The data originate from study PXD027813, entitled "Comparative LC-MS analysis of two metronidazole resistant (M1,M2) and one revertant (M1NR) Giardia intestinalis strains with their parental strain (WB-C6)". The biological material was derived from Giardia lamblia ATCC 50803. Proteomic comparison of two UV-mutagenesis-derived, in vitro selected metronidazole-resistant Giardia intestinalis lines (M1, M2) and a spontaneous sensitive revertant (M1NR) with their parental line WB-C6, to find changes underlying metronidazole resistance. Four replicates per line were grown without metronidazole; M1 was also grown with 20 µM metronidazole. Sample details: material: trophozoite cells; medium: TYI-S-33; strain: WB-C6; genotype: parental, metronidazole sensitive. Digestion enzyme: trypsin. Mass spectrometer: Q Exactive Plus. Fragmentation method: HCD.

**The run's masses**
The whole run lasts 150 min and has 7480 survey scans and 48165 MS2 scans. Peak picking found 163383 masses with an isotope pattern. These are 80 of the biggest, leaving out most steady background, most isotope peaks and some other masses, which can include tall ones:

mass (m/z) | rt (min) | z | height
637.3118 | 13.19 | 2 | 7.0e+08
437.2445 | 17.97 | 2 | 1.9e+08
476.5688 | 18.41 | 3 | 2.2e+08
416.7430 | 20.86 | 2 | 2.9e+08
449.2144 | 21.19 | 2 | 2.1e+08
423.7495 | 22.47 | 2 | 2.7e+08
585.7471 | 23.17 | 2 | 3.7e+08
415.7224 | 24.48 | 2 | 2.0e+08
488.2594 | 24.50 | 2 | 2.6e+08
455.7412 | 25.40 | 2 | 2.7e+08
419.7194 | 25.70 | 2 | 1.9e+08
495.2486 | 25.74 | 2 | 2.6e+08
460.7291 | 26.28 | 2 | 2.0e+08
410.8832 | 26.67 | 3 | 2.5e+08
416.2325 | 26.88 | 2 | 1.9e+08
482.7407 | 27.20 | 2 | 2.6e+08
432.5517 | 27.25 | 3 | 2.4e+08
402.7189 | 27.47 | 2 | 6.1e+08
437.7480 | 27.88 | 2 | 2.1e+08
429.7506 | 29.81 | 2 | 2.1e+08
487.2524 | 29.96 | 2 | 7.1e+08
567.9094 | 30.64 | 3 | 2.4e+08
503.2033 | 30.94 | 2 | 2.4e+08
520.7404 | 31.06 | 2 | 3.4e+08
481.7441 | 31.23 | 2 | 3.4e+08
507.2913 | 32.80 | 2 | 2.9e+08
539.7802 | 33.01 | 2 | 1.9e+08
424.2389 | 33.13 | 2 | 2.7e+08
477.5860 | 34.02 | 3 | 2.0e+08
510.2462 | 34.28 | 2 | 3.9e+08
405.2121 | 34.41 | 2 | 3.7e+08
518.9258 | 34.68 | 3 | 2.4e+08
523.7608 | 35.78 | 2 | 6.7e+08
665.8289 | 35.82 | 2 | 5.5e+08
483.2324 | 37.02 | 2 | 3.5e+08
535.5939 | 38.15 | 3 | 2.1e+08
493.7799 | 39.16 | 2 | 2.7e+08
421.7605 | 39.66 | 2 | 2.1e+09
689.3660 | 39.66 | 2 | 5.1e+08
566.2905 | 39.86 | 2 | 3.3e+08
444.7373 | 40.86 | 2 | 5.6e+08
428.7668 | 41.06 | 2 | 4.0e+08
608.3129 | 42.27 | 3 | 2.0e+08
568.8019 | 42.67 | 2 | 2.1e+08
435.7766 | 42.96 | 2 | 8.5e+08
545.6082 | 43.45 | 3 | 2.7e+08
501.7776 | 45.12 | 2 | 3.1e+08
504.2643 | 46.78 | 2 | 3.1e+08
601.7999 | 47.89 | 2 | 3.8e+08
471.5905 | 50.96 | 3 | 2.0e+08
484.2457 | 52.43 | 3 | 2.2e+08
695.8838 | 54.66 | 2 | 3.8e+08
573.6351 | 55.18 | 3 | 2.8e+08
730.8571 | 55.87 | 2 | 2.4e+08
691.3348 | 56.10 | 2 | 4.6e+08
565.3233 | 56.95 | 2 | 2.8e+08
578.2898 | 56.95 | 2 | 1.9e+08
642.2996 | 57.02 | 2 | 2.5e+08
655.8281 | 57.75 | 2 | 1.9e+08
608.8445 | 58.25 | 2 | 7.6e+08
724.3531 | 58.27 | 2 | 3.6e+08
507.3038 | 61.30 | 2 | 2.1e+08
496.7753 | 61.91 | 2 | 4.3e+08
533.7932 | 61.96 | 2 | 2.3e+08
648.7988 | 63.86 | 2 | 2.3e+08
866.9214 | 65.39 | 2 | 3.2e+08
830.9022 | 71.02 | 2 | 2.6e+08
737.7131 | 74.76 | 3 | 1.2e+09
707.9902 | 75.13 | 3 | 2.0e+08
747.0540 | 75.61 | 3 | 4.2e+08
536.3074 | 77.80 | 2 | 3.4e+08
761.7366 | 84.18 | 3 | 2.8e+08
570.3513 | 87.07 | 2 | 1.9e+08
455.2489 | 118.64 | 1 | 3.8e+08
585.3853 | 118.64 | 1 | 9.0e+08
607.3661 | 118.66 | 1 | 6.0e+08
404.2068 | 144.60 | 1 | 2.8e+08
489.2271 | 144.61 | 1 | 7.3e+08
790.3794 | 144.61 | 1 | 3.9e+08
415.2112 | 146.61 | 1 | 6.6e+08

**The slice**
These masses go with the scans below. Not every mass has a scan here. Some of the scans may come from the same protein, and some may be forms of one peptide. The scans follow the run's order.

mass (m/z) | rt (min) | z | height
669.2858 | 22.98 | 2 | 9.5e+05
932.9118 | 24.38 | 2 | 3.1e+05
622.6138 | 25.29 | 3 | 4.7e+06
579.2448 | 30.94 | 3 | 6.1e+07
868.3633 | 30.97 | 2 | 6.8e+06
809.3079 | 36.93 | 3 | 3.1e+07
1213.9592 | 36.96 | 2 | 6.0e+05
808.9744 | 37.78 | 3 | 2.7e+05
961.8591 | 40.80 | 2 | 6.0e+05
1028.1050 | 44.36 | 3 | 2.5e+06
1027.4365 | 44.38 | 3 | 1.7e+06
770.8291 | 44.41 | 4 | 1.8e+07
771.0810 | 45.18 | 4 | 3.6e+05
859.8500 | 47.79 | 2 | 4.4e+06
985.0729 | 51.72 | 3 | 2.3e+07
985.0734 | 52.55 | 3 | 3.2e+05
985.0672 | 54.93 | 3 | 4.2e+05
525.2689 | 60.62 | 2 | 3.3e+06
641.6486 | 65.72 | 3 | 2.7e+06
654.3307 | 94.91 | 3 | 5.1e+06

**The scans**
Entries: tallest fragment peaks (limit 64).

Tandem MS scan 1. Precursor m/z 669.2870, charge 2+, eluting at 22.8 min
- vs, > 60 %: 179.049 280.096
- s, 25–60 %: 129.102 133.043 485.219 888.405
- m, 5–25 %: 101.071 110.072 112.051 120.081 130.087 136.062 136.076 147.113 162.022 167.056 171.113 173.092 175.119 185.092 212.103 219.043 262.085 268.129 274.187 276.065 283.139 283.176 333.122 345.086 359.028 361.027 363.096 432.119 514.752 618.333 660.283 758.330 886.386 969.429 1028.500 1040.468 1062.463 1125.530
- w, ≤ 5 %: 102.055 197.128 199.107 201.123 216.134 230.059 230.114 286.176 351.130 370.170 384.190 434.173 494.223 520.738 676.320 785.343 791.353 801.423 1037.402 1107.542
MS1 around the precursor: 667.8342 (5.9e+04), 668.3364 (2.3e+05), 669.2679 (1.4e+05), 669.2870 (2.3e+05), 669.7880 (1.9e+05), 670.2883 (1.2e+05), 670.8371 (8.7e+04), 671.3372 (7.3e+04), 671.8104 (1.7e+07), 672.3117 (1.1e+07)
Putative peptide: TPGQSSAEQTATC(cam) - 0.99
Source protein: VSP AS8 (GL50803_0040591, A0A644F515)
Fragment assignments: 179.049 is y1, 280.096 is y2, 351.130 is y3, 199.107 is b2, 384.190 is b4, 758.330 is b8, 886.386 is b9, 262.085 is y2-18, 333.122 is y3-18, 434.173 is y4-18, 969.429 is b10-18, 1040.468 is b11-18, 171.113 is a2, 660.283 is p-18(2+), 283.139 is int(PGQ), 370.170 is int(PGQS), 101.071 is imm Q, 102.055 is imm E, 133.043 is imm C(cam)

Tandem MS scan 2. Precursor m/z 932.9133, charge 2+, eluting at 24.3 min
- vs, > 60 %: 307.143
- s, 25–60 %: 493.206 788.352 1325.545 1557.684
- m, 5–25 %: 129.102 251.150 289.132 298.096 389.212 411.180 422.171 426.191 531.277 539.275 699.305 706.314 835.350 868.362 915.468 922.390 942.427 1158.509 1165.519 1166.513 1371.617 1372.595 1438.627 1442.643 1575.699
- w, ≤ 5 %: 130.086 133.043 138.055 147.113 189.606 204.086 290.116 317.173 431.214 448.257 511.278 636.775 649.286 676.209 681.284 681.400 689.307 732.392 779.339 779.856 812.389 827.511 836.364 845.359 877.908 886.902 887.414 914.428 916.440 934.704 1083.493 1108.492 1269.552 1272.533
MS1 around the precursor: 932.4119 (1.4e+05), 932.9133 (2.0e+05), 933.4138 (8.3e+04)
Putative peptide: KC(cam)HLC(cam)GSVSEGGVADC(cam)K picked at isotope +1 - 0.99
Source protein: VSP AS8 (GL50803_0040591, A0A644F515)
Fragment assignments: 147.113 is y1, 307.143 is y2, 422.171 is y3, 493.206 is y4, 649.286 is y6, 706.314 is y7, 835.350 is y8, 922.390 is y9, 1108.492 is y11, 1165.519 is y12, 1325.545 is y13, 1438.627 is y14, 1575.699 is y15, 788.352 is y15(2+), 868.362 is y16(2+), 289.132 is b2, 426.191 is b3, 539.275 is b4, 699.305 is b5, 942.427 is b8, 1158.509 is b10, 1272.533 is b12, 636.775 is b12(2+), 1371.617 is b13, 1442.643 is b14, 1557.684 is b15, 779.339 is b15(2+), 129.102 is y1-18, 130.086 is y1-17, 290.116 is y2-17, 681.284 is b5-18, 511.278 is a4, 914.428 is a8, 251.150 is int(HL), 298.096 is int(C(cam)H), 411.180 is int(C(cam)HL), 133.043 is imm C(cam), 1166.513 is y12+i

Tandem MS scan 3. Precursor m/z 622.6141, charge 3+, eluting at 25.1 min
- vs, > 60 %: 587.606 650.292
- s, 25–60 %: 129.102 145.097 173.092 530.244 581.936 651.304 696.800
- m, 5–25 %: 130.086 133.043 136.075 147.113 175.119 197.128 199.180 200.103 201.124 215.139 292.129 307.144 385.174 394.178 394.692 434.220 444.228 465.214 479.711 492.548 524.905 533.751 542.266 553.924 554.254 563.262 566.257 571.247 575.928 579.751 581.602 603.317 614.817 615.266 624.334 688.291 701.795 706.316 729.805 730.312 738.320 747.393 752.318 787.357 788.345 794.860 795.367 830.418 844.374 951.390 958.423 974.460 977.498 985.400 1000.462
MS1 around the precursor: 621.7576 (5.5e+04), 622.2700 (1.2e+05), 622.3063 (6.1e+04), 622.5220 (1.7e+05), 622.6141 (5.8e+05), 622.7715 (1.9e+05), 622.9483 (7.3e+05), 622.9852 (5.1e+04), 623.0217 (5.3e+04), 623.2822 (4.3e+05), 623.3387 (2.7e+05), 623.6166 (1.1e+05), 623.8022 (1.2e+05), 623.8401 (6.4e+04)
Putative peptide: KC(cam)HLC(cam)GSVSEGGVADC(cam)K picked at isotope +2 - 0.70
Source protein: VSP AS8 (GL50803_0040591, A0A644F515), if the peptide is right
Fragment assignments: 147.113 is y1, 307.144 is y2, 706.316 is y7, 788.345 is y15(2+), 579.751 is b10(2+), 129.102 is y1-18, 130.086 is y1-17, 738.320 is b6-18, 571.247 is b10-17(2+), 133.043 is imm C(cam)

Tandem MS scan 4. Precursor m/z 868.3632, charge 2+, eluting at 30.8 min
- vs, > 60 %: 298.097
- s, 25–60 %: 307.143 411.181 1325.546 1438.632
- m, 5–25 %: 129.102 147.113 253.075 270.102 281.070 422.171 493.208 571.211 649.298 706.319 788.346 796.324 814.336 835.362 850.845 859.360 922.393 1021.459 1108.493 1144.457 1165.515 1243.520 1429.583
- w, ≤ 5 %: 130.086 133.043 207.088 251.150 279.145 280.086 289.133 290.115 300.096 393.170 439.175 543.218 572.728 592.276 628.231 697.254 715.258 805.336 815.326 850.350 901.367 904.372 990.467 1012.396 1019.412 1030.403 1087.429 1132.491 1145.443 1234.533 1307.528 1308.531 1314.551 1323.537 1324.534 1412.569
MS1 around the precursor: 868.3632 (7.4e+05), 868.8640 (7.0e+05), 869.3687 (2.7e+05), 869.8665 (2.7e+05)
Putative peptide: C(cam)HLC(cam)GSVSEGGVADC(cam)K - 0.99
Source protein: VSP AS8 (GL50803_0040591, A0A644F515)
Fragment assignments: 147.113 is y1, 307.143 is y2, 422.171 is y3, 493.208 is y4, 592.276 is y5, 649.298 is y6, 706.319 is y7, 835.362 is y8, 922.393 is y9, 1021.459 is y10, 1108.493 is y11, 1165.515 is y12, 1325.546 is y13, 1438.632 is y14, 788.346 is y15(2+), 298.097 is b2, 411.181 is b3, 571.211 is b4, 628.231 is b5, 715.258 is b6, 814.336 is b7, 901.367 is b8, 1030.403 is b9, 1087.429 is b10, 1144.457 is b11, 572.728 is b11(2+), 1243.520 is b12, 1314.551 is b13, 1429.583 is b14, 129.102 is y1-18, 130.086 is y1-17, 289.133 is y2-18, 290.115 is y2-17, 1307.528 is y13-18, 280.086 is b2-18, 393.170 is b3-18, 697.254 is b6-18, 796.324 is b7-18, 1012.396 is b9-18, 133.043 is a1, 270.102 is a2, 543.218 is a4, 859.360 is p-18(2+), 251.150 is int(HL), 1308.531 is y13-18+i

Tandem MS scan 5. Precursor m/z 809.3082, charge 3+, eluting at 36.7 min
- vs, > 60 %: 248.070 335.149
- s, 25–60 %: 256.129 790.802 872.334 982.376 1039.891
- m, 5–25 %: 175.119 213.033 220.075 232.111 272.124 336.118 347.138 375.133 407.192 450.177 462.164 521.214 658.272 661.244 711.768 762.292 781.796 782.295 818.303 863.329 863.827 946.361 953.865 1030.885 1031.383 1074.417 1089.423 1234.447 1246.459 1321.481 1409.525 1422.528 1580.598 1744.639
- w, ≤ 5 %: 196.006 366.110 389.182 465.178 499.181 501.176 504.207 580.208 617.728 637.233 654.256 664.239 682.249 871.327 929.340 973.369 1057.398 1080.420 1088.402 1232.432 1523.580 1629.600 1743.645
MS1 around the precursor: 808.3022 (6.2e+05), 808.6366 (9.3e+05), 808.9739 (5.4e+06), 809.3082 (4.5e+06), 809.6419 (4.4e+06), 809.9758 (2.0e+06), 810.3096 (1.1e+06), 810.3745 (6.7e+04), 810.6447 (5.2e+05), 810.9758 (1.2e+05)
Putative peptide: SC(cam)VDGYYGTTSC(cam)QQC(cam)HADC(cam)R picked at isotope +1 - 0.99
Source protein: VSP AS8 (GL50803_0040591, A0A644F515)
Fragment assignments: 175.119 is y1, 335.149 is y2, 450.177 is y3, 521.214 is y4, 658.272 is y5, 818.303 is y6, 946.361 is y7, 1074.417 is y8, 1234.447 is y9, 617.728 is y9(2+), 1321.481 is y10, 661.244 is y10(2+), 1422.528 is y11, 711.768 is y11(2+), 1523.580 is y12, 762.292 is y12(2+), 1580.598 is y13, 790.802 is y13(2+), 1743.645 is y14, 872.334 is y14(2+), 953.865 is y15(2+), 982.376 is y16(2+), 1039.891 is y17(2+), 1089.423 is y18(2+), 248.070 is b2, 347.138 is b3, 462.164 is b4, 682.249 is b6, 929.340 is y7-17, 1057.398 is y8-17, 781.796 is y13-18(2+), 782.295 is y13-17(2+), 863.329 is y14-18(2+), 863.827 is y14-17(2+), 973.369 is y16-18(2+), 1030.885 is y17-18(2+), 1031.383 is y17-17(2+), 1080.420 is y18-18(2+), 501.176 is b5-18, 664.239 is b6-18, 220.075 is a2, 654.256 is a6, 272.124 is int(VDG), 336.118 is int(DGY), 375.133 is int(C(cam)VD), 499.181 is int(DGYY), 1744.639 is y14+i

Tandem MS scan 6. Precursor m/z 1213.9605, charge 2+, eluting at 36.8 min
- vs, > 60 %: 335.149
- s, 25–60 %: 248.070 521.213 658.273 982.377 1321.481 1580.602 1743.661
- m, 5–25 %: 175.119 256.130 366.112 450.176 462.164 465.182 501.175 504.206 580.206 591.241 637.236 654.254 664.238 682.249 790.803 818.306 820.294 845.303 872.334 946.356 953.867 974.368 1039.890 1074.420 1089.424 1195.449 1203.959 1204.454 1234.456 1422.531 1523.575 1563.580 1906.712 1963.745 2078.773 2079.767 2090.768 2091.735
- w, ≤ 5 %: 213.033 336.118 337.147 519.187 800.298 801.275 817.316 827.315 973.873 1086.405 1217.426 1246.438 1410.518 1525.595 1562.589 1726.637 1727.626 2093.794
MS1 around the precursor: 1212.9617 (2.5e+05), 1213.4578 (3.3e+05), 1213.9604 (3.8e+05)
Putative peptide: SC(cam)VDGYYGTTSC(cam)QQC(cam)HADC(cam)R picked at isotope +2 - 0.99
Source protein: VSP AS8 (GL50803_0040591, A0A644F515)
Fragment assignments: 175.119 is y1, 335.149 is y2, 450.176 is y3, 521.213 is y4, 658.273 is y5, 818.306 is y6, 946.356 is y7, 1074.420 is y8, 1234.456 is y9, 1321.481 is y10, 1422.531 is y11, 1523.575 is y12, 1580.602 is y13, 790.803 is y13(2+), 1743.661 is y14, 872.334 is y14(2+), 1906.712 is y15, 953.867 is y15(2+), 1963.745 is y16, 982.377 is y16(2+), 2078.773 is y17, 1039.890 is y17(2+), 1089.424 is y18(2+), 248.070 is b2, 462.164 is b4, 519.187 is b5, 682.249 is b6, 2090.768 is b18, 800.298 is y6-18, 801.275 is y6-17, 1217.426 is y9-17, 1562.589 is y13-18, 1563.580 is y13-17, 1726.637 is y14-17, 501.175 is b5-18, 664.238 is b6-18, 654.254 is a6, 1203.959 is p-18(2+), 336.118 is int(DGY), 1204.454 is p-18(2+)+i, 1727.626 is y14-17+i, 2079.767 is y17+i

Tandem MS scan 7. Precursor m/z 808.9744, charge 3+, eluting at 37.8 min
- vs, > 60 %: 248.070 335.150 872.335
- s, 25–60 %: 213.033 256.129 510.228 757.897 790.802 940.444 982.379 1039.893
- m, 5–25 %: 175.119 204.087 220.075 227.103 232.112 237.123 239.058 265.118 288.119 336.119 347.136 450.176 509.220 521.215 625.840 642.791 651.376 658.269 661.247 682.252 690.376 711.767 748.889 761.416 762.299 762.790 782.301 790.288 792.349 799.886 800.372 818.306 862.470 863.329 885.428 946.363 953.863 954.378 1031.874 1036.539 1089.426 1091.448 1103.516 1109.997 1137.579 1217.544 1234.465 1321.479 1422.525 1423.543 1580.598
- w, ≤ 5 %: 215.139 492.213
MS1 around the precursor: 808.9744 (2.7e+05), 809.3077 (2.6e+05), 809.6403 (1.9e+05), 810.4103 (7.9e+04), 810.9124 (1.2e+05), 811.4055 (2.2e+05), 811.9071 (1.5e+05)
Putative peptide: SC(cam)VDGYYGTTSC(cam)QQC(cam)HADC(cam)R - 0.99
Source protein: VSP AS8 (GL50803_0040591, A0A644F515)
Fragment assignments: 175.119 is y1, 335.150 is y2, 450.176 is y3, 521.215 is y4, 658.269 is y5, 818.306 is y6, 946.363 is y7, 1234.465 is y9, 1321.479 is y10, 661.247 is y10(2+), 1422.525 is y11, 711.767 is y11(2+), 762.299 is y12(2+), 1580.598 is y13, 790.802 is y13(2+), 872.335 is y14(2+), 953.863 is y15(2+), 982.379 is y16(2+), 1039.893 is y17(2+), 1089.426 is y18(2+), 248.070 is b2, 347.136 is b3, 682.252 is b6, 782.301 is y13-17(2+), 863.329 is y14-18(2+), 220.075 is a2, 336.119 is int(DGY)

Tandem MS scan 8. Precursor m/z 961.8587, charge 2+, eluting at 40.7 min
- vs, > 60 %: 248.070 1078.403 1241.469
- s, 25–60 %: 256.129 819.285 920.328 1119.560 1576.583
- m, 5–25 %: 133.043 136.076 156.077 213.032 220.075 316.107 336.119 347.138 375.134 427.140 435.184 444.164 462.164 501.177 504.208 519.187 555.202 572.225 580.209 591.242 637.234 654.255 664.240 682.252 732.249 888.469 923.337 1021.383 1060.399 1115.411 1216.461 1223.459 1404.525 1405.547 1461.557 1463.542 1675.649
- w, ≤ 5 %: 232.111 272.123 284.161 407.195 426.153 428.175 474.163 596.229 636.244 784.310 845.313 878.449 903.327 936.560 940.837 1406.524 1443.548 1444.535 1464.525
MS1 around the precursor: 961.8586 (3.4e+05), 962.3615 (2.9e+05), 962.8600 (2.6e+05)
Compared with scan 7, the neutral mass is about 502.20 Da lighter. Shared peaks include that scan's b2, b3 and b6. Moved by the same mass: that scan's y5 to 156.077 (y1 here), y6 to 316.107 (y2 here), y7 to 444.164 (y3 here), y9 to 732.249 (y5 here), y10 to 819.285 (y6 here).
Putative peptide: SC(cam)VDGYYGTTSC(cam)QQC(cam)H - 0.99
Source protein: VSP AS8 (GL50803_0040591, A0A644F515)
Fragment assignments: 156.077 is y1, 316.107 is y2, 444.164 is y3, 572.225 is y4, 732.249 is y5, 819.285 is y6, 920.328 is y7, 1021.383 is y8, 1078.403 is y9, 1241.469 is y10, 1404.525 is y11, 1461.557 is y12, 1576.583 is y13, 1675.649 is y14, 248.070 is b2, 347.138 is b3, 462.164 is b4, 519.187 is b5, 682.252 is b6, 845.313 is b7, 426.153 is y3-18, 427.140 is y3-17, 555.202 is y4-17, 1060.399 is y9-18, 1223.459 is y10-18, 1443.548 is y12-18, 1444.535 is y12-17, 501.177 is b5-18, 664.240 is b6-18, 220.075 is a2, 654.255 is a6, 272.123 is int(VDG), 336.119 is int(DGY), 375.134 is int(C(cam)VD), 435.184 is int(VDGY), 133.043 is imm C(cam), 136.076 is imm Y

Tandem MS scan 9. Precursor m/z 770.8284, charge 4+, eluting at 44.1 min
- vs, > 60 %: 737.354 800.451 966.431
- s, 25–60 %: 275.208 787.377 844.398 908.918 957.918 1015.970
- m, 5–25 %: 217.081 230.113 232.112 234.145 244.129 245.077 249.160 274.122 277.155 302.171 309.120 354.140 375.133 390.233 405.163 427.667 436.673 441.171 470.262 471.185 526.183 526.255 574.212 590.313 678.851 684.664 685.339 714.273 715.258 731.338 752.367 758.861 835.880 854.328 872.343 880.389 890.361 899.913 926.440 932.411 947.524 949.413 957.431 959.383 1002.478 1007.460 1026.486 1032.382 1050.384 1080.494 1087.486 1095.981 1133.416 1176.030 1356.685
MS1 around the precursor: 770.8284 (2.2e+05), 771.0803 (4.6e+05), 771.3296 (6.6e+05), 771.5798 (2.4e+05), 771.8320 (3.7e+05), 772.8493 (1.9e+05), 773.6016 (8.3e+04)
Putative peptide: EGANSDGTGTC(cam)VDENGC(cam)GNTHFPIAEDKK - 0.99
Source protein: VSP AS8 (GL50803_0040591, A0A644F515)
Fragment assignments: 275.208 is y2, 390.233 is y3, 590.313 is y5, 800.451 is y7, 947.524 is y8, 1356.685 is y12, 678.851 is y12(2+), 758.861 is y13(2+), 787.377 is y14(2+), 844.398 is y15(2+), 908.918 is y16(2+), 966.431 is y17(2+), 1015.970 is y18(2+), 1095.981 is y19(2+), 574.212 is b6, 890.361 is b10, 1050.384 is b11, 835.880 is y15-17(2+), 899.913 is y16-18(2+), 957.431 is y17-18(2+), 957.918 is y17-17(2+), 1007.460 is y18-17(2+), 1087.486 is y19-17(2+), 354.140 is b4-18, 441.171 is b5-18, 714.273 is b8-18, 715.258 is b8-17, 872.343 is b10-18, 1032.382 is b11-18, 230.113 is a3, 217.081 is int(DE-28), 244.129 is int(DK), 245.077 is int(DE), 375.133 is int(C(cam)VD)

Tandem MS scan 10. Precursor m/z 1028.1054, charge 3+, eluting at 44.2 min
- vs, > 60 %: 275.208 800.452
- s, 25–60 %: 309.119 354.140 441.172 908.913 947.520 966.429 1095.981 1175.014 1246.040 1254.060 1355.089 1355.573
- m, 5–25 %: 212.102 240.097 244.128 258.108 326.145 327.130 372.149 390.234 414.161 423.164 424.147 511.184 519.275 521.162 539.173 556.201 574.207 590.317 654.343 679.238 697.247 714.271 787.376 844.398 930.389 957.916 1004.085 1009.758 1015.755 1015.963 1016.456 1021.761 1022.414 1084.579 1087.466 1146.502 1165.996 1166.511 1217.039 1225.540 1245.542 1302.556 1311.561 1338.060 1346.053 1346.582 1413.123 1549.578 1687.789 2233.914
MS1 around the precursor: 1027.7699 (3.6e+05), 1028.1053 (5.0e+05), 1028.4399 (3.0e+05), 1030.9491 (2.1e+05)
Putative peptide: EGANSDGTGTC(cam)VDENGC(cam)GNTHFPIAEDKK picked at isotope +2 - 0.99
Source protein: VSP AS8 (GL50803_0040591, A0A644F515)
Fragment assignments: 275.208 is y2, 390.234 is y3, 519.275 is y4, 590.317 is y5, 800.452 is y7, 947.520 is y8, 1084.579 is y9, 787.376 is y14(2+), 1687.789 is y15, 844.398 is y15(2+), 908.913 is y16(2+), 966.429 is y17(2+), 1015.963 is y18(2+), 1095.981 is y19(2+), 1146.502 is y20(2+), 1175.014 is y21(2+), 1225.540 is y22(2+), 1254.060 is y23(2+), 1311.561 is y24(2+), 1355.089 is y25(2+), 258.108 is b3, 372.149 is b4, 574.207 is b6, 1346.053 is b26(2+), 957.916 is y17-17(2+), 1087.466 is y19-17(2+), 1165.996 is y21-18(2+), 1166.511 is y21-17(2+), 1217.039 is y22-17(2+), 1245.542 is y23-17(2+), 1302.556 is y24-18(2+), 1346.582 is y25-17(2+), 240.097 is b3-18, 354.140 is b4-18, 441.172 is b5-18, 556.201 is b6-18, 714.271 is b8-18, 1021.761 is p-17(3+), 244.128 is int(DK), 654.343 is int(PIAEDK), 1016.456 is y18(2+)+i, 1246.040 is y23-17(2+)+i

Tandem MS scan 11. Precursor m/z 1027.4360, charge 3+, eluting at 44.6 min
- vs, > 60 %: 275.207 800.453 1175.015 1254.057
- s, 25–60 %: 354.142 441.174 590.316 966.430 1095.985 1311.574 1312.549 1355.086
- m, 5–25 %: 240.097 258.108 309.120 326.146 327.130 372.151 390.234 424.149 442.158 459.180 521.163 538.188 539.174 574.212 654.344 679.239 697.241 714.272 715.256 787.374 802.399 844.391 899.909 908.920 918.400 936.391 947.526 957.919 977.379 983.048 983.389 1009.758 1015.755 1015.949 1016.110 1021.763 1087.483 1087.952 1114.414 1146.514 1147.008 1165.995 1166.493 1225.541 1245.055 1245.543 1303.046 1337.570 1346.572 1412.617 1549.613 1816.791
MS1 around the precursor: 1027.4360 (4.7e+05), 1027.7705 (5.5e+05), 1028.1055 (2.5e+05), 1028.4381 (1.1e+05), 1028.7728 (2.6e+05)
Same neutral mass as scan 9, in a different charge state and at about the same time. The peaks in common include scan 9's y5, y7, y8, y14(2+), y15(2+), y16(2+), y17(2+) and y19(2+).
Putative peptide: EGANSDGTGTC(cam)VDENGC(cam)GNTHFPIAEDKK - 0.99
Source protein: VSP AS8 (GL50803_0040591, A0A644F515)
Fragment assignments: 275.207 is y2, 390.234 is y3, 590.316 is y5, 800.453 is y7, 947.526 is y8, 787.374 is y14(2+), 844.391 is y15(2+), 908.920 is y16(2+), 966.430 is y17(2+), 1095.985 is y19(2+), 1146.514 is y20(2+), 1175.015 is y21(2+), 1225.541 is y22(2+), 1254.057 is y23(2+), 1311.574 is y24(2+), 1355.086 is y25(2+), 258.108 is b3, 372.151 is b4, 459.180 is b5, 574.212 is b6, 899.909 is y16-18(2+), 957.919 is y17-17(2+), 1087.483 is y19-17(2+), 1165.995 is y21-18(2+), 1166.493 is y21-17(2+), 1245.055 is y23-18(2+), 1245.543 is y23-17(2+), 1303.046 is y24-17(2+), 1346.572 is y25-17(2+), 240.097 is b3-18, 354.142 is b4-18, 441.174 is b5-18, 442.158 is b5-17, 714.272 is b8-18, 715.256 is b8-17, 1021.763 is p-17(3+), 654.344 is int(PIAEDK), 1147.008 is y20(2+)+i

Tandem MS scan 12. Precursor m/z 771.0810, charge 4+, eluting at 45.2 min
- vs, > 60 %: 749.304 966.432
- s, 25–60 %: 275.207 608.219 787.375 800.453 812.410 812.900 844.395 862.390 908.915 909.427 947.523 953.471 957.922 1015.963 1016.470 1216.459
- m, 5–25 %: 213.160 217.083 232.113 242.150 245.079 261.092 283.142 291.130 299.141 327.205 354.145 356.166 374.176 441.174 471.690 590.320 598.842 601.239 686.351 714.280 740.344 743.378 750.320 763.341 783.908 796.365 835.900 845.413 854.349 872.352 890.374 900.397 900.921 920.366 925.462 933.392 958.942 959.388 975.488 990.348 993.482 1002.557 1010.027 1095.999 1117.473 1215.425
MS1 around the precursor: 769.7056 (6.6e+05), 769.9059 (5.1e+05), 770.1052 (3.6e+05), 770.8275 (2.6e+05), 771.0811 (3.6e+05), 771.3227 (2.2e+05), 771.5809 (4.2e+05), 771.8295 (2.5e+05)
Putative peptide: EGANSDGTGTC(cam)VDENGC(cam)GNTHFPIAEDKK picked at isotope +1 - 0.90
Source protein: VSP AS8 (GL50803_0040591, A0A644F515)
Fragment assignments: 275.207 is y2, 590.320 is y5, 800.453 is y7, 947.523 is y8, 787.375 is y14(2+), 844.395 is y15(2+), 908.915 is y16(2+), 966.432 is y17(2+), 1015.963 is y18(2+), 1095.999 is y19(2+), 900.397 is y16-17(2+), 957.922 is y17-17(2+), 354.145 is b4-18, 441.174 is b5-18, 714.280 is b8-18, 872.352 is b10-18, 1016.470 is y18(2+)+i

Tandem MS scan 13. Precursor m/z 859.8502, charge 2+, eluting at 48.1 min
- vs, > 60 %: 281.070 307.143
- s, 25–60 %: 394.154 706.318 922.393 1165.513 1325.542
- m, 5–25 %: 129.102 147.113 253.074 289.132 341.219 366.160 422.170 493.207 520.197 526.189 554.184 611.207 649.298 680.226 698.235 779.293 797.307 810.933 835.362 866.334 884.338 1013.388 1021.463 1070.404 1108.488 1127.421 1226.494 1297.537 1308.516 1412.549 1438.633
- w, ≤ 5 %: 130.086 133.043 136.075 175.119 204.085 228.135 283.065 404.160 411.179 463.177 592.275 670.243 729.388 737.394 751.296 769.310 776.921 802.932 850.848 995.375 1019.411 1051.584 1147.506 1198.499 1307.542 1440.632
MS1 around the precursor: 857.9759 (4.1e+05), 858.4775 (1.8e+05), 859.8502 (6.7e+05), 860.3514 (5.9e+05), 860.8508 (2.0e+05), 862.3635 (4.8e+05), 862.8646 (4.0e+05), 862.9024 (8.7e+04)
Compared with scan 4, this peptide measures about 17.03 Da lighter. Recurring here: that scan's y7, y8, y9, y10, y11, y12, y13 and y14. Moved by the same mass: that scan's b2 to 281.070, b3 to 394.154, b4 to 554.184, b5 to 611.207, b6 to 698.235.
Putative peptide: C(pyrocam)HLC(cam)GSVSEGGVADC(cam)K - 0.75
Source protein: VSP AS8 (GL50803_0040591, A0A644F515), if the peptide is right
Fragment assignments: 147.113 is y1, 307.143 is y2, 422.170 is y3, 493.207 is y4, 592.275 is y5, 649.298 is y6, 706.318 is y7, 835.362 is y8, 922.393 is y9, 1021.463 is y10, 1108.488 is y11, 1165.513 is y12, 1325.542 is y13, 1438.633 is y14, 281.070 is b2, 394.154 is b3, 554.184 is b4, 611.207 is b5, 698.235 is b6, 797.307 is b7, 884.338 is b8, 1013.388 is b9, 1070.404 is b10, 1127.421 is b11, 1226.494 is b12, 1297.537 is b13, 1412.549 is b14, 129.102 is y1-18, 130.086 is y1-17, 289.132 is y2-18, 404.160 is y3-18, 1147.506 is y12-18, 1307.542 is y13-18, 1308.516 is y13-17, 680.226 is b6-18, 779.293 is b7-18, 866.334 is b8-18, 995.375 is b9-18, 253.074 is a2, 366.160 is a3, 526.189 is a4, 670.243 is a6, 769.310 is a7, 1198.499 is a12, 850.848 is p-18(2+), 228.135 is int(GVA), 411.179 is int(HLC(cam)), 133.043 is imm C(cam)

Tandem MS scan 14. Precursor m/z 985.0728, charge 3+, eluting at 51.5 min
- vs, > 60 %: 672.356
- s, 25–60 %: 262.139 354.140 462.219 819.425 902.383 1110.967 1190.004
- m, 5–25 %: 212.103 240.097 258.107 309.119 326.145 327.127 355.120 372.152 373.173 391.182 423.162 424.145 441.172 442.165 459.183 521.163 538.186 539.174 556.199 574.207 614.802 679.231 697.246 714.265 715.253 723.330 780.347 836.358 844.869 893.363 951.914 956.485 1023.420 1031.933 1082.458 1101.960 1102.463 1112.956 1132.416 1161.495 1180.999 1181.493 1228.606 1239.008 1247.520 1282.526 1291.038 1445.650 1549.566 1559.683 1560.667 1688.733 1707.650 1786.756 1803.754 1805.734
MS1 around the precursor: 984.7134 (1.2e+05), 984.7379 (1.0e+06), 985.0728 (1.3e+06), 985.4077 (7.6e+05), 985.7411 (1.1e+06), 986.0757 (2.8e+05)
Putative peptide: EGANSDGTGTC(cam)VDENGC(cam)GNTHFPIAEDK picked at isotope +1 - 0.99
Source protein: VSP AS8 (GL50803_0040591, A0A644F515)
Fragment assignments: 262.139 is y2, 391.182 is y3, 462.219 is y4, 672.356 is y6, 819.425 is y7, 956.485 is y8, 1228.606 is y11, 614.802 is y11(2+), 1445.650 is y13, 723.330 is y13(2+), 1559.683 is y14, 780.347 is y14(2+), 1688.733 is y15, 844.869 is y15(2+), 1803.754 is y16, 902.383 is y16(2+), 951.914 is y17(2+), 1031.933 is y18(2+), 1082.458 is y19(2+), 1110.967 is y20(2+), 1161.495 is y21(2+), 1190.004 is y22(2+), 1247.520 is y23(2+), 1291.038 is y24(2+), 258.107 is b3, 372.152 is b4, 459.183 is b5, 574.207 is b6, 373.173 is y3-18, 836.358 is y15-17(2+), 1023.420 is y18-17(2+), 1101.960 is y20-18(2+), 1102.463 is y20-17(2+), 1180.999 is y22-18(2+), 1181.493 is y22-17(2+), 1239.008 is y23-17(2+), 1282.526 is y24-17(2+), 240.097 is b3-18, 354.140 is b4-18, 355.120 is b4-17, 441.172 is b5-18, 556.199 is b6-18, 714.265 is b8-18, 715.253 is b8-17, 1132.416 is b12-17

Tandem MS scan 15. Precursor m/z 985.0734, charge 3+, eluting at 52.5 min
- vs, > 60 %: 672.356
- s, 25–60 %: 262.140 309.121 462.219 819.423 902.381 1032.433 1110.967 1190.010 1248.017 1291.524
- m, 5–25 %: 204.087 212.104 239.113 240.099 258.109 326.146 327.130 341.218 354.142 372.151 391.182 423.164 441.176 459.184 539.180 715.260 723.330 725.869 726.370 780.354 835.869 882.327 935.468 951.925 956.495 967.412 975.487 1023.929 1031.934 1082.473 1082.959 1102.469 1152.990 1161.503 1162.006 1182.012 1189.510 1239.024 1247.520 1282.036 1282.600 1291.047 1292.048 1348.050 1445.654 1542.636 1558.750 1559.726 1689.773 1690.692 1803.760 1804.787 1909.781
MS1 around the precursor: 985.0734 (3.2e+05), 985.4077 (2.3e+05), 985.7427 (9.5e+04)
Putative peptide: EGANSDGTGTC(cam)VDENGC(cam)GNTHFPIAEDK picked at isotope +1 - 0.99
Source protein: VSP AS8 (GL50803_0040591, A0A644F515)
Fragment assignments: 262.140 is y2, 391.182 is y3, 462.219 is y4, 672.356 is y6, 819.423 is y7, 956.495 is y8, 1445.654 is y13, 723.330 is y13(2+), 780.354 is y14(2+), 1803.760 is y16, 902.381 is y16(2+), 951.925 is y17(2+), 1031.934 is y18(2+), 1082.473 is y19(2+), 1110.967 is y20(2+), 1161.503 is y21(2+), 1190.010 is y22(2+), 1247.520 is y23(2+), 1291.047 is y24(2+), 1348.050 is y25(2+), 258.109 is b3, 372.151 is b4, 459.184 is b5, 835.869 is y15-18(2+), 1102.469 is y20-17(2+), 1152.990 is y21-17(2+), 1282.036 is y24-18(2+), 240.099 is b3-18, 354.142 is b4-18, 441.176 is b5-18, 715.260 is b8-17, 239.113 is int(TH), 1032.433 is y18(2+)+i, 1162.006 is y21(2+)+i, 1248.017 is y23(2+)+i

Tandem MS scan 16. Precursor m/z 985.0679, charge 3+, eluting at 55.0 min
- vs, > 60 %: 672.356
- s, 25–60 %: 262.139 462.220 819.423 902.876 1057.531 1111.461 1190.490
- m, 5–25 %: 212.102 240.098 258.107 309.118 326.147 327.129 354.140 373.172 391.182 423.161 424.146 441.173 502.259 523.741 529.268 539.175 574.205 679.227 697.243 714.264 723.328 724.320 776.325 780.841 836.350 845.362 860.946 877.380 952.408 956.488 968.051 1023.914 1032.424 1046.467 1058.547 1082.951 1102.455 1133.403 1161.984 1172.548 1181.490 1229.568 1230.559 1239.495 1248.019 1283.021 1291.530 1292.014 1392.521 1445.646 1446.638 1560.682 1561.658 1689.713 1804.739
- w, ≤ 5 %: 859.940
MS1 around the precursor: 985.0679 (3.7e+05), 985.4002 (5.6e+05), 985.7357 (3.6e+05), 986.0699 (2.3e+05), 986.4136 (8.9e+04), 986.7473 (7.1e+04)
Relative to scan 9, the neutral mass is about 127.10 Da lighter. Recurring here: scan 9's b6. Moved by the same mass, divided by the ion's charge: that scan's y15(2+) to 780.841 (y14(2+) here), y16(2+) to 845.362 (y15(2+) here), y17(2+) to 902.876 (y16(2+) here), y18(2+) to 952.408 (y17(2+) here), y19(2+) to 1032.424 (y18(2+) here).
Putative peptide: EGANSDGTGTC(cam)VDEN(deam)GC(cam)GNTHFPIAEDK - 0.60; EGANSDGTGTC(cam)VDENGC(cam)GN(deam)THFPIAEDK - 0.40
The peaks do not settle the modification site.
Source protein: VSP AS8 (GL50803_0040591, A0A644F515)
Fragment assignments for the first candidate: 262.139 is y2, 391.182 is y3, 462.220 is y4, 672.356 is y6, 819.423 is y7, 956.488 is y8, 1057.531 is y9, 529.268 is y9(2+), 1445.646 is y13, 723.328 is y13(2+), 1560.682 is y14, 780.841 is y14(2+), 1689.713 is y15, 845.362 is y15(2+), 1804.739 is y16, 902.876 is y16(2+), 952.408 is y17(2+), 1032.424 is y18(2+), 1082.951 is y19(2+), 1111.461 is y20(2+), 1161.984 is y21(2+), 1190.490 is y22(2+), 1248.019 is y23(2+), 1291.530 is y24(2+), 258.107 is b3, 574.205 is b6, 373.172 is y3-18, 836.350 is y15-18(2+), 1023.914 is y18-17(2+), 1102.455 is y20-18(2+), 1181.490 is y22-18(2+), 1239.495 is y23-17(2+), 1283.021 is y24-17(2+), 240.098 is b3-18, 354.140 is b4-18, 441.173 is b5-18, 714.264 is b8-18, 1446.638 is y13+i

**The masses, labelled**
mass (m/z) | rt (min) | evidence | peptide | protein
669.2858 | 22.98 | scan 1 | TPGQSSAEQTATC(cam) | VSP AS8 (A0A644F515)
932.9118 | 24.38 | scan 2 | KC(cam)HLC(cam)GSVSEGGVADC(cam)K picked at isotope +1 | VSP AS8 (A0A644F515)
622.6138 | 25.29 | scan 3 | KC(cam)HLC(cam)GSVSEGGVADC(cam)K picked at isotope +2 (uncertain) | VSP AS8 (A0A644F515), if the peptide is right
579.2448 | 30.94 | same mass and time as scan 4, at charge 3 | C(cam)HLC(cam)GSVSEGGVADC(cam)K | VSP AS8 (A0A644F515)
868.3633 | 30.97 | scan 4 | C(cam)HLC(cam)GSVSEGGVADC(cam)K | VSP AS8 (A0A644F515)
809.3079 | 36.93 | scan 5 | SC(cam)VDGYYGTTSC(cam)QQC(cam)HADC(cam)R picked at isotope +1 | VSP AS8 (A0A644F515)
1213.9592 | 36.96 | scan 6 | SC(cam)VDGYYGTTSC(cam)QQC(cam)HADC(cam)R picked at isotope +2 | VSP AS8 (A0A644F515)
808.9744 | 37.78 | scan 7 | SC(cam)VDGYYGTTSC(cam)QQC(cam)HADC(cam)R | VSP AS8 (A0A644F515)
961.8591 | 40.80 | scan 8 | SC(cam)VDGYYGTTSC(cam)QQC(cam)H | VSP AS8 (A0A644F515)
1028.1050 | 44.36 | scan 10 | EGANSDGTGTC(cam)VDENGC(cam)GNTHFPIAEDKK picked at isotope +2 | VSP AS8 (A0A644F515)
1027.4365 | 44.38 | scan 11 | EGANSDGTGTC(cam)VDENGC(cam)GNTHFPIAEDKK | VSP AS8 (A0A644F515)
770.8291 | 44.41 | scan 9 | EGANSDGTGTC(cam)VDENGC(cam)GNTHFPIAEDKK | VSP AS8 (A0A644F515)
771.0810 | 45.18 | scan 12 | EGANSDGTGTC(cam)VDENGC(cam)GNTHFPIAEDKK picked at isotope +1 | VSP AS8 (A0A644F515)
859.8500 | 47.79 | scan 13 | C(pyrocam)HLC(cam)GSVSEGGVADC(cam)K (uncertain) | VSP AS8 (A0A644F515), if the peptide is right
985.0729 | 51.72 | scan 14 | EGANSDGTGTC(cam)VDENGC(cam)GNTHFPIAEDK picked at isotope +1 | VSP AS8 (A0A644F515)
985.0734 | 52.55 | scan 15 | EGANSDGTGTC(cam)VDENGC(cam)GNTHFPIAEDK picked at isotope +1 | VSP AS8 (A0A644F515)
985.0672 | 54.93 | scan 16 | EGANSDGTGTC(cam)VDEN(deam)GC(cam)GNTHFPIAEDK (site uncertain) | VSP AS8 (A0A644F515)
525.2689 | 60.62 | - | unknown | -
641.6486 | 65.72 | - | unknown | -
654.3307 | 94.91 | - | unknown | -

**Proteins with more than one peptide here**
- Scans 1, 2, 4, 5, 6, 7, 8, 9, 10, 11, 12, 14, 15 and 16: 7 peptides of VSP AS8 (GL50803_0040591, A0A644F515). These scans cover residues 169-181, 183-202 and 225-269 of its 617 residues. Scans 3 and 13 may belong here too.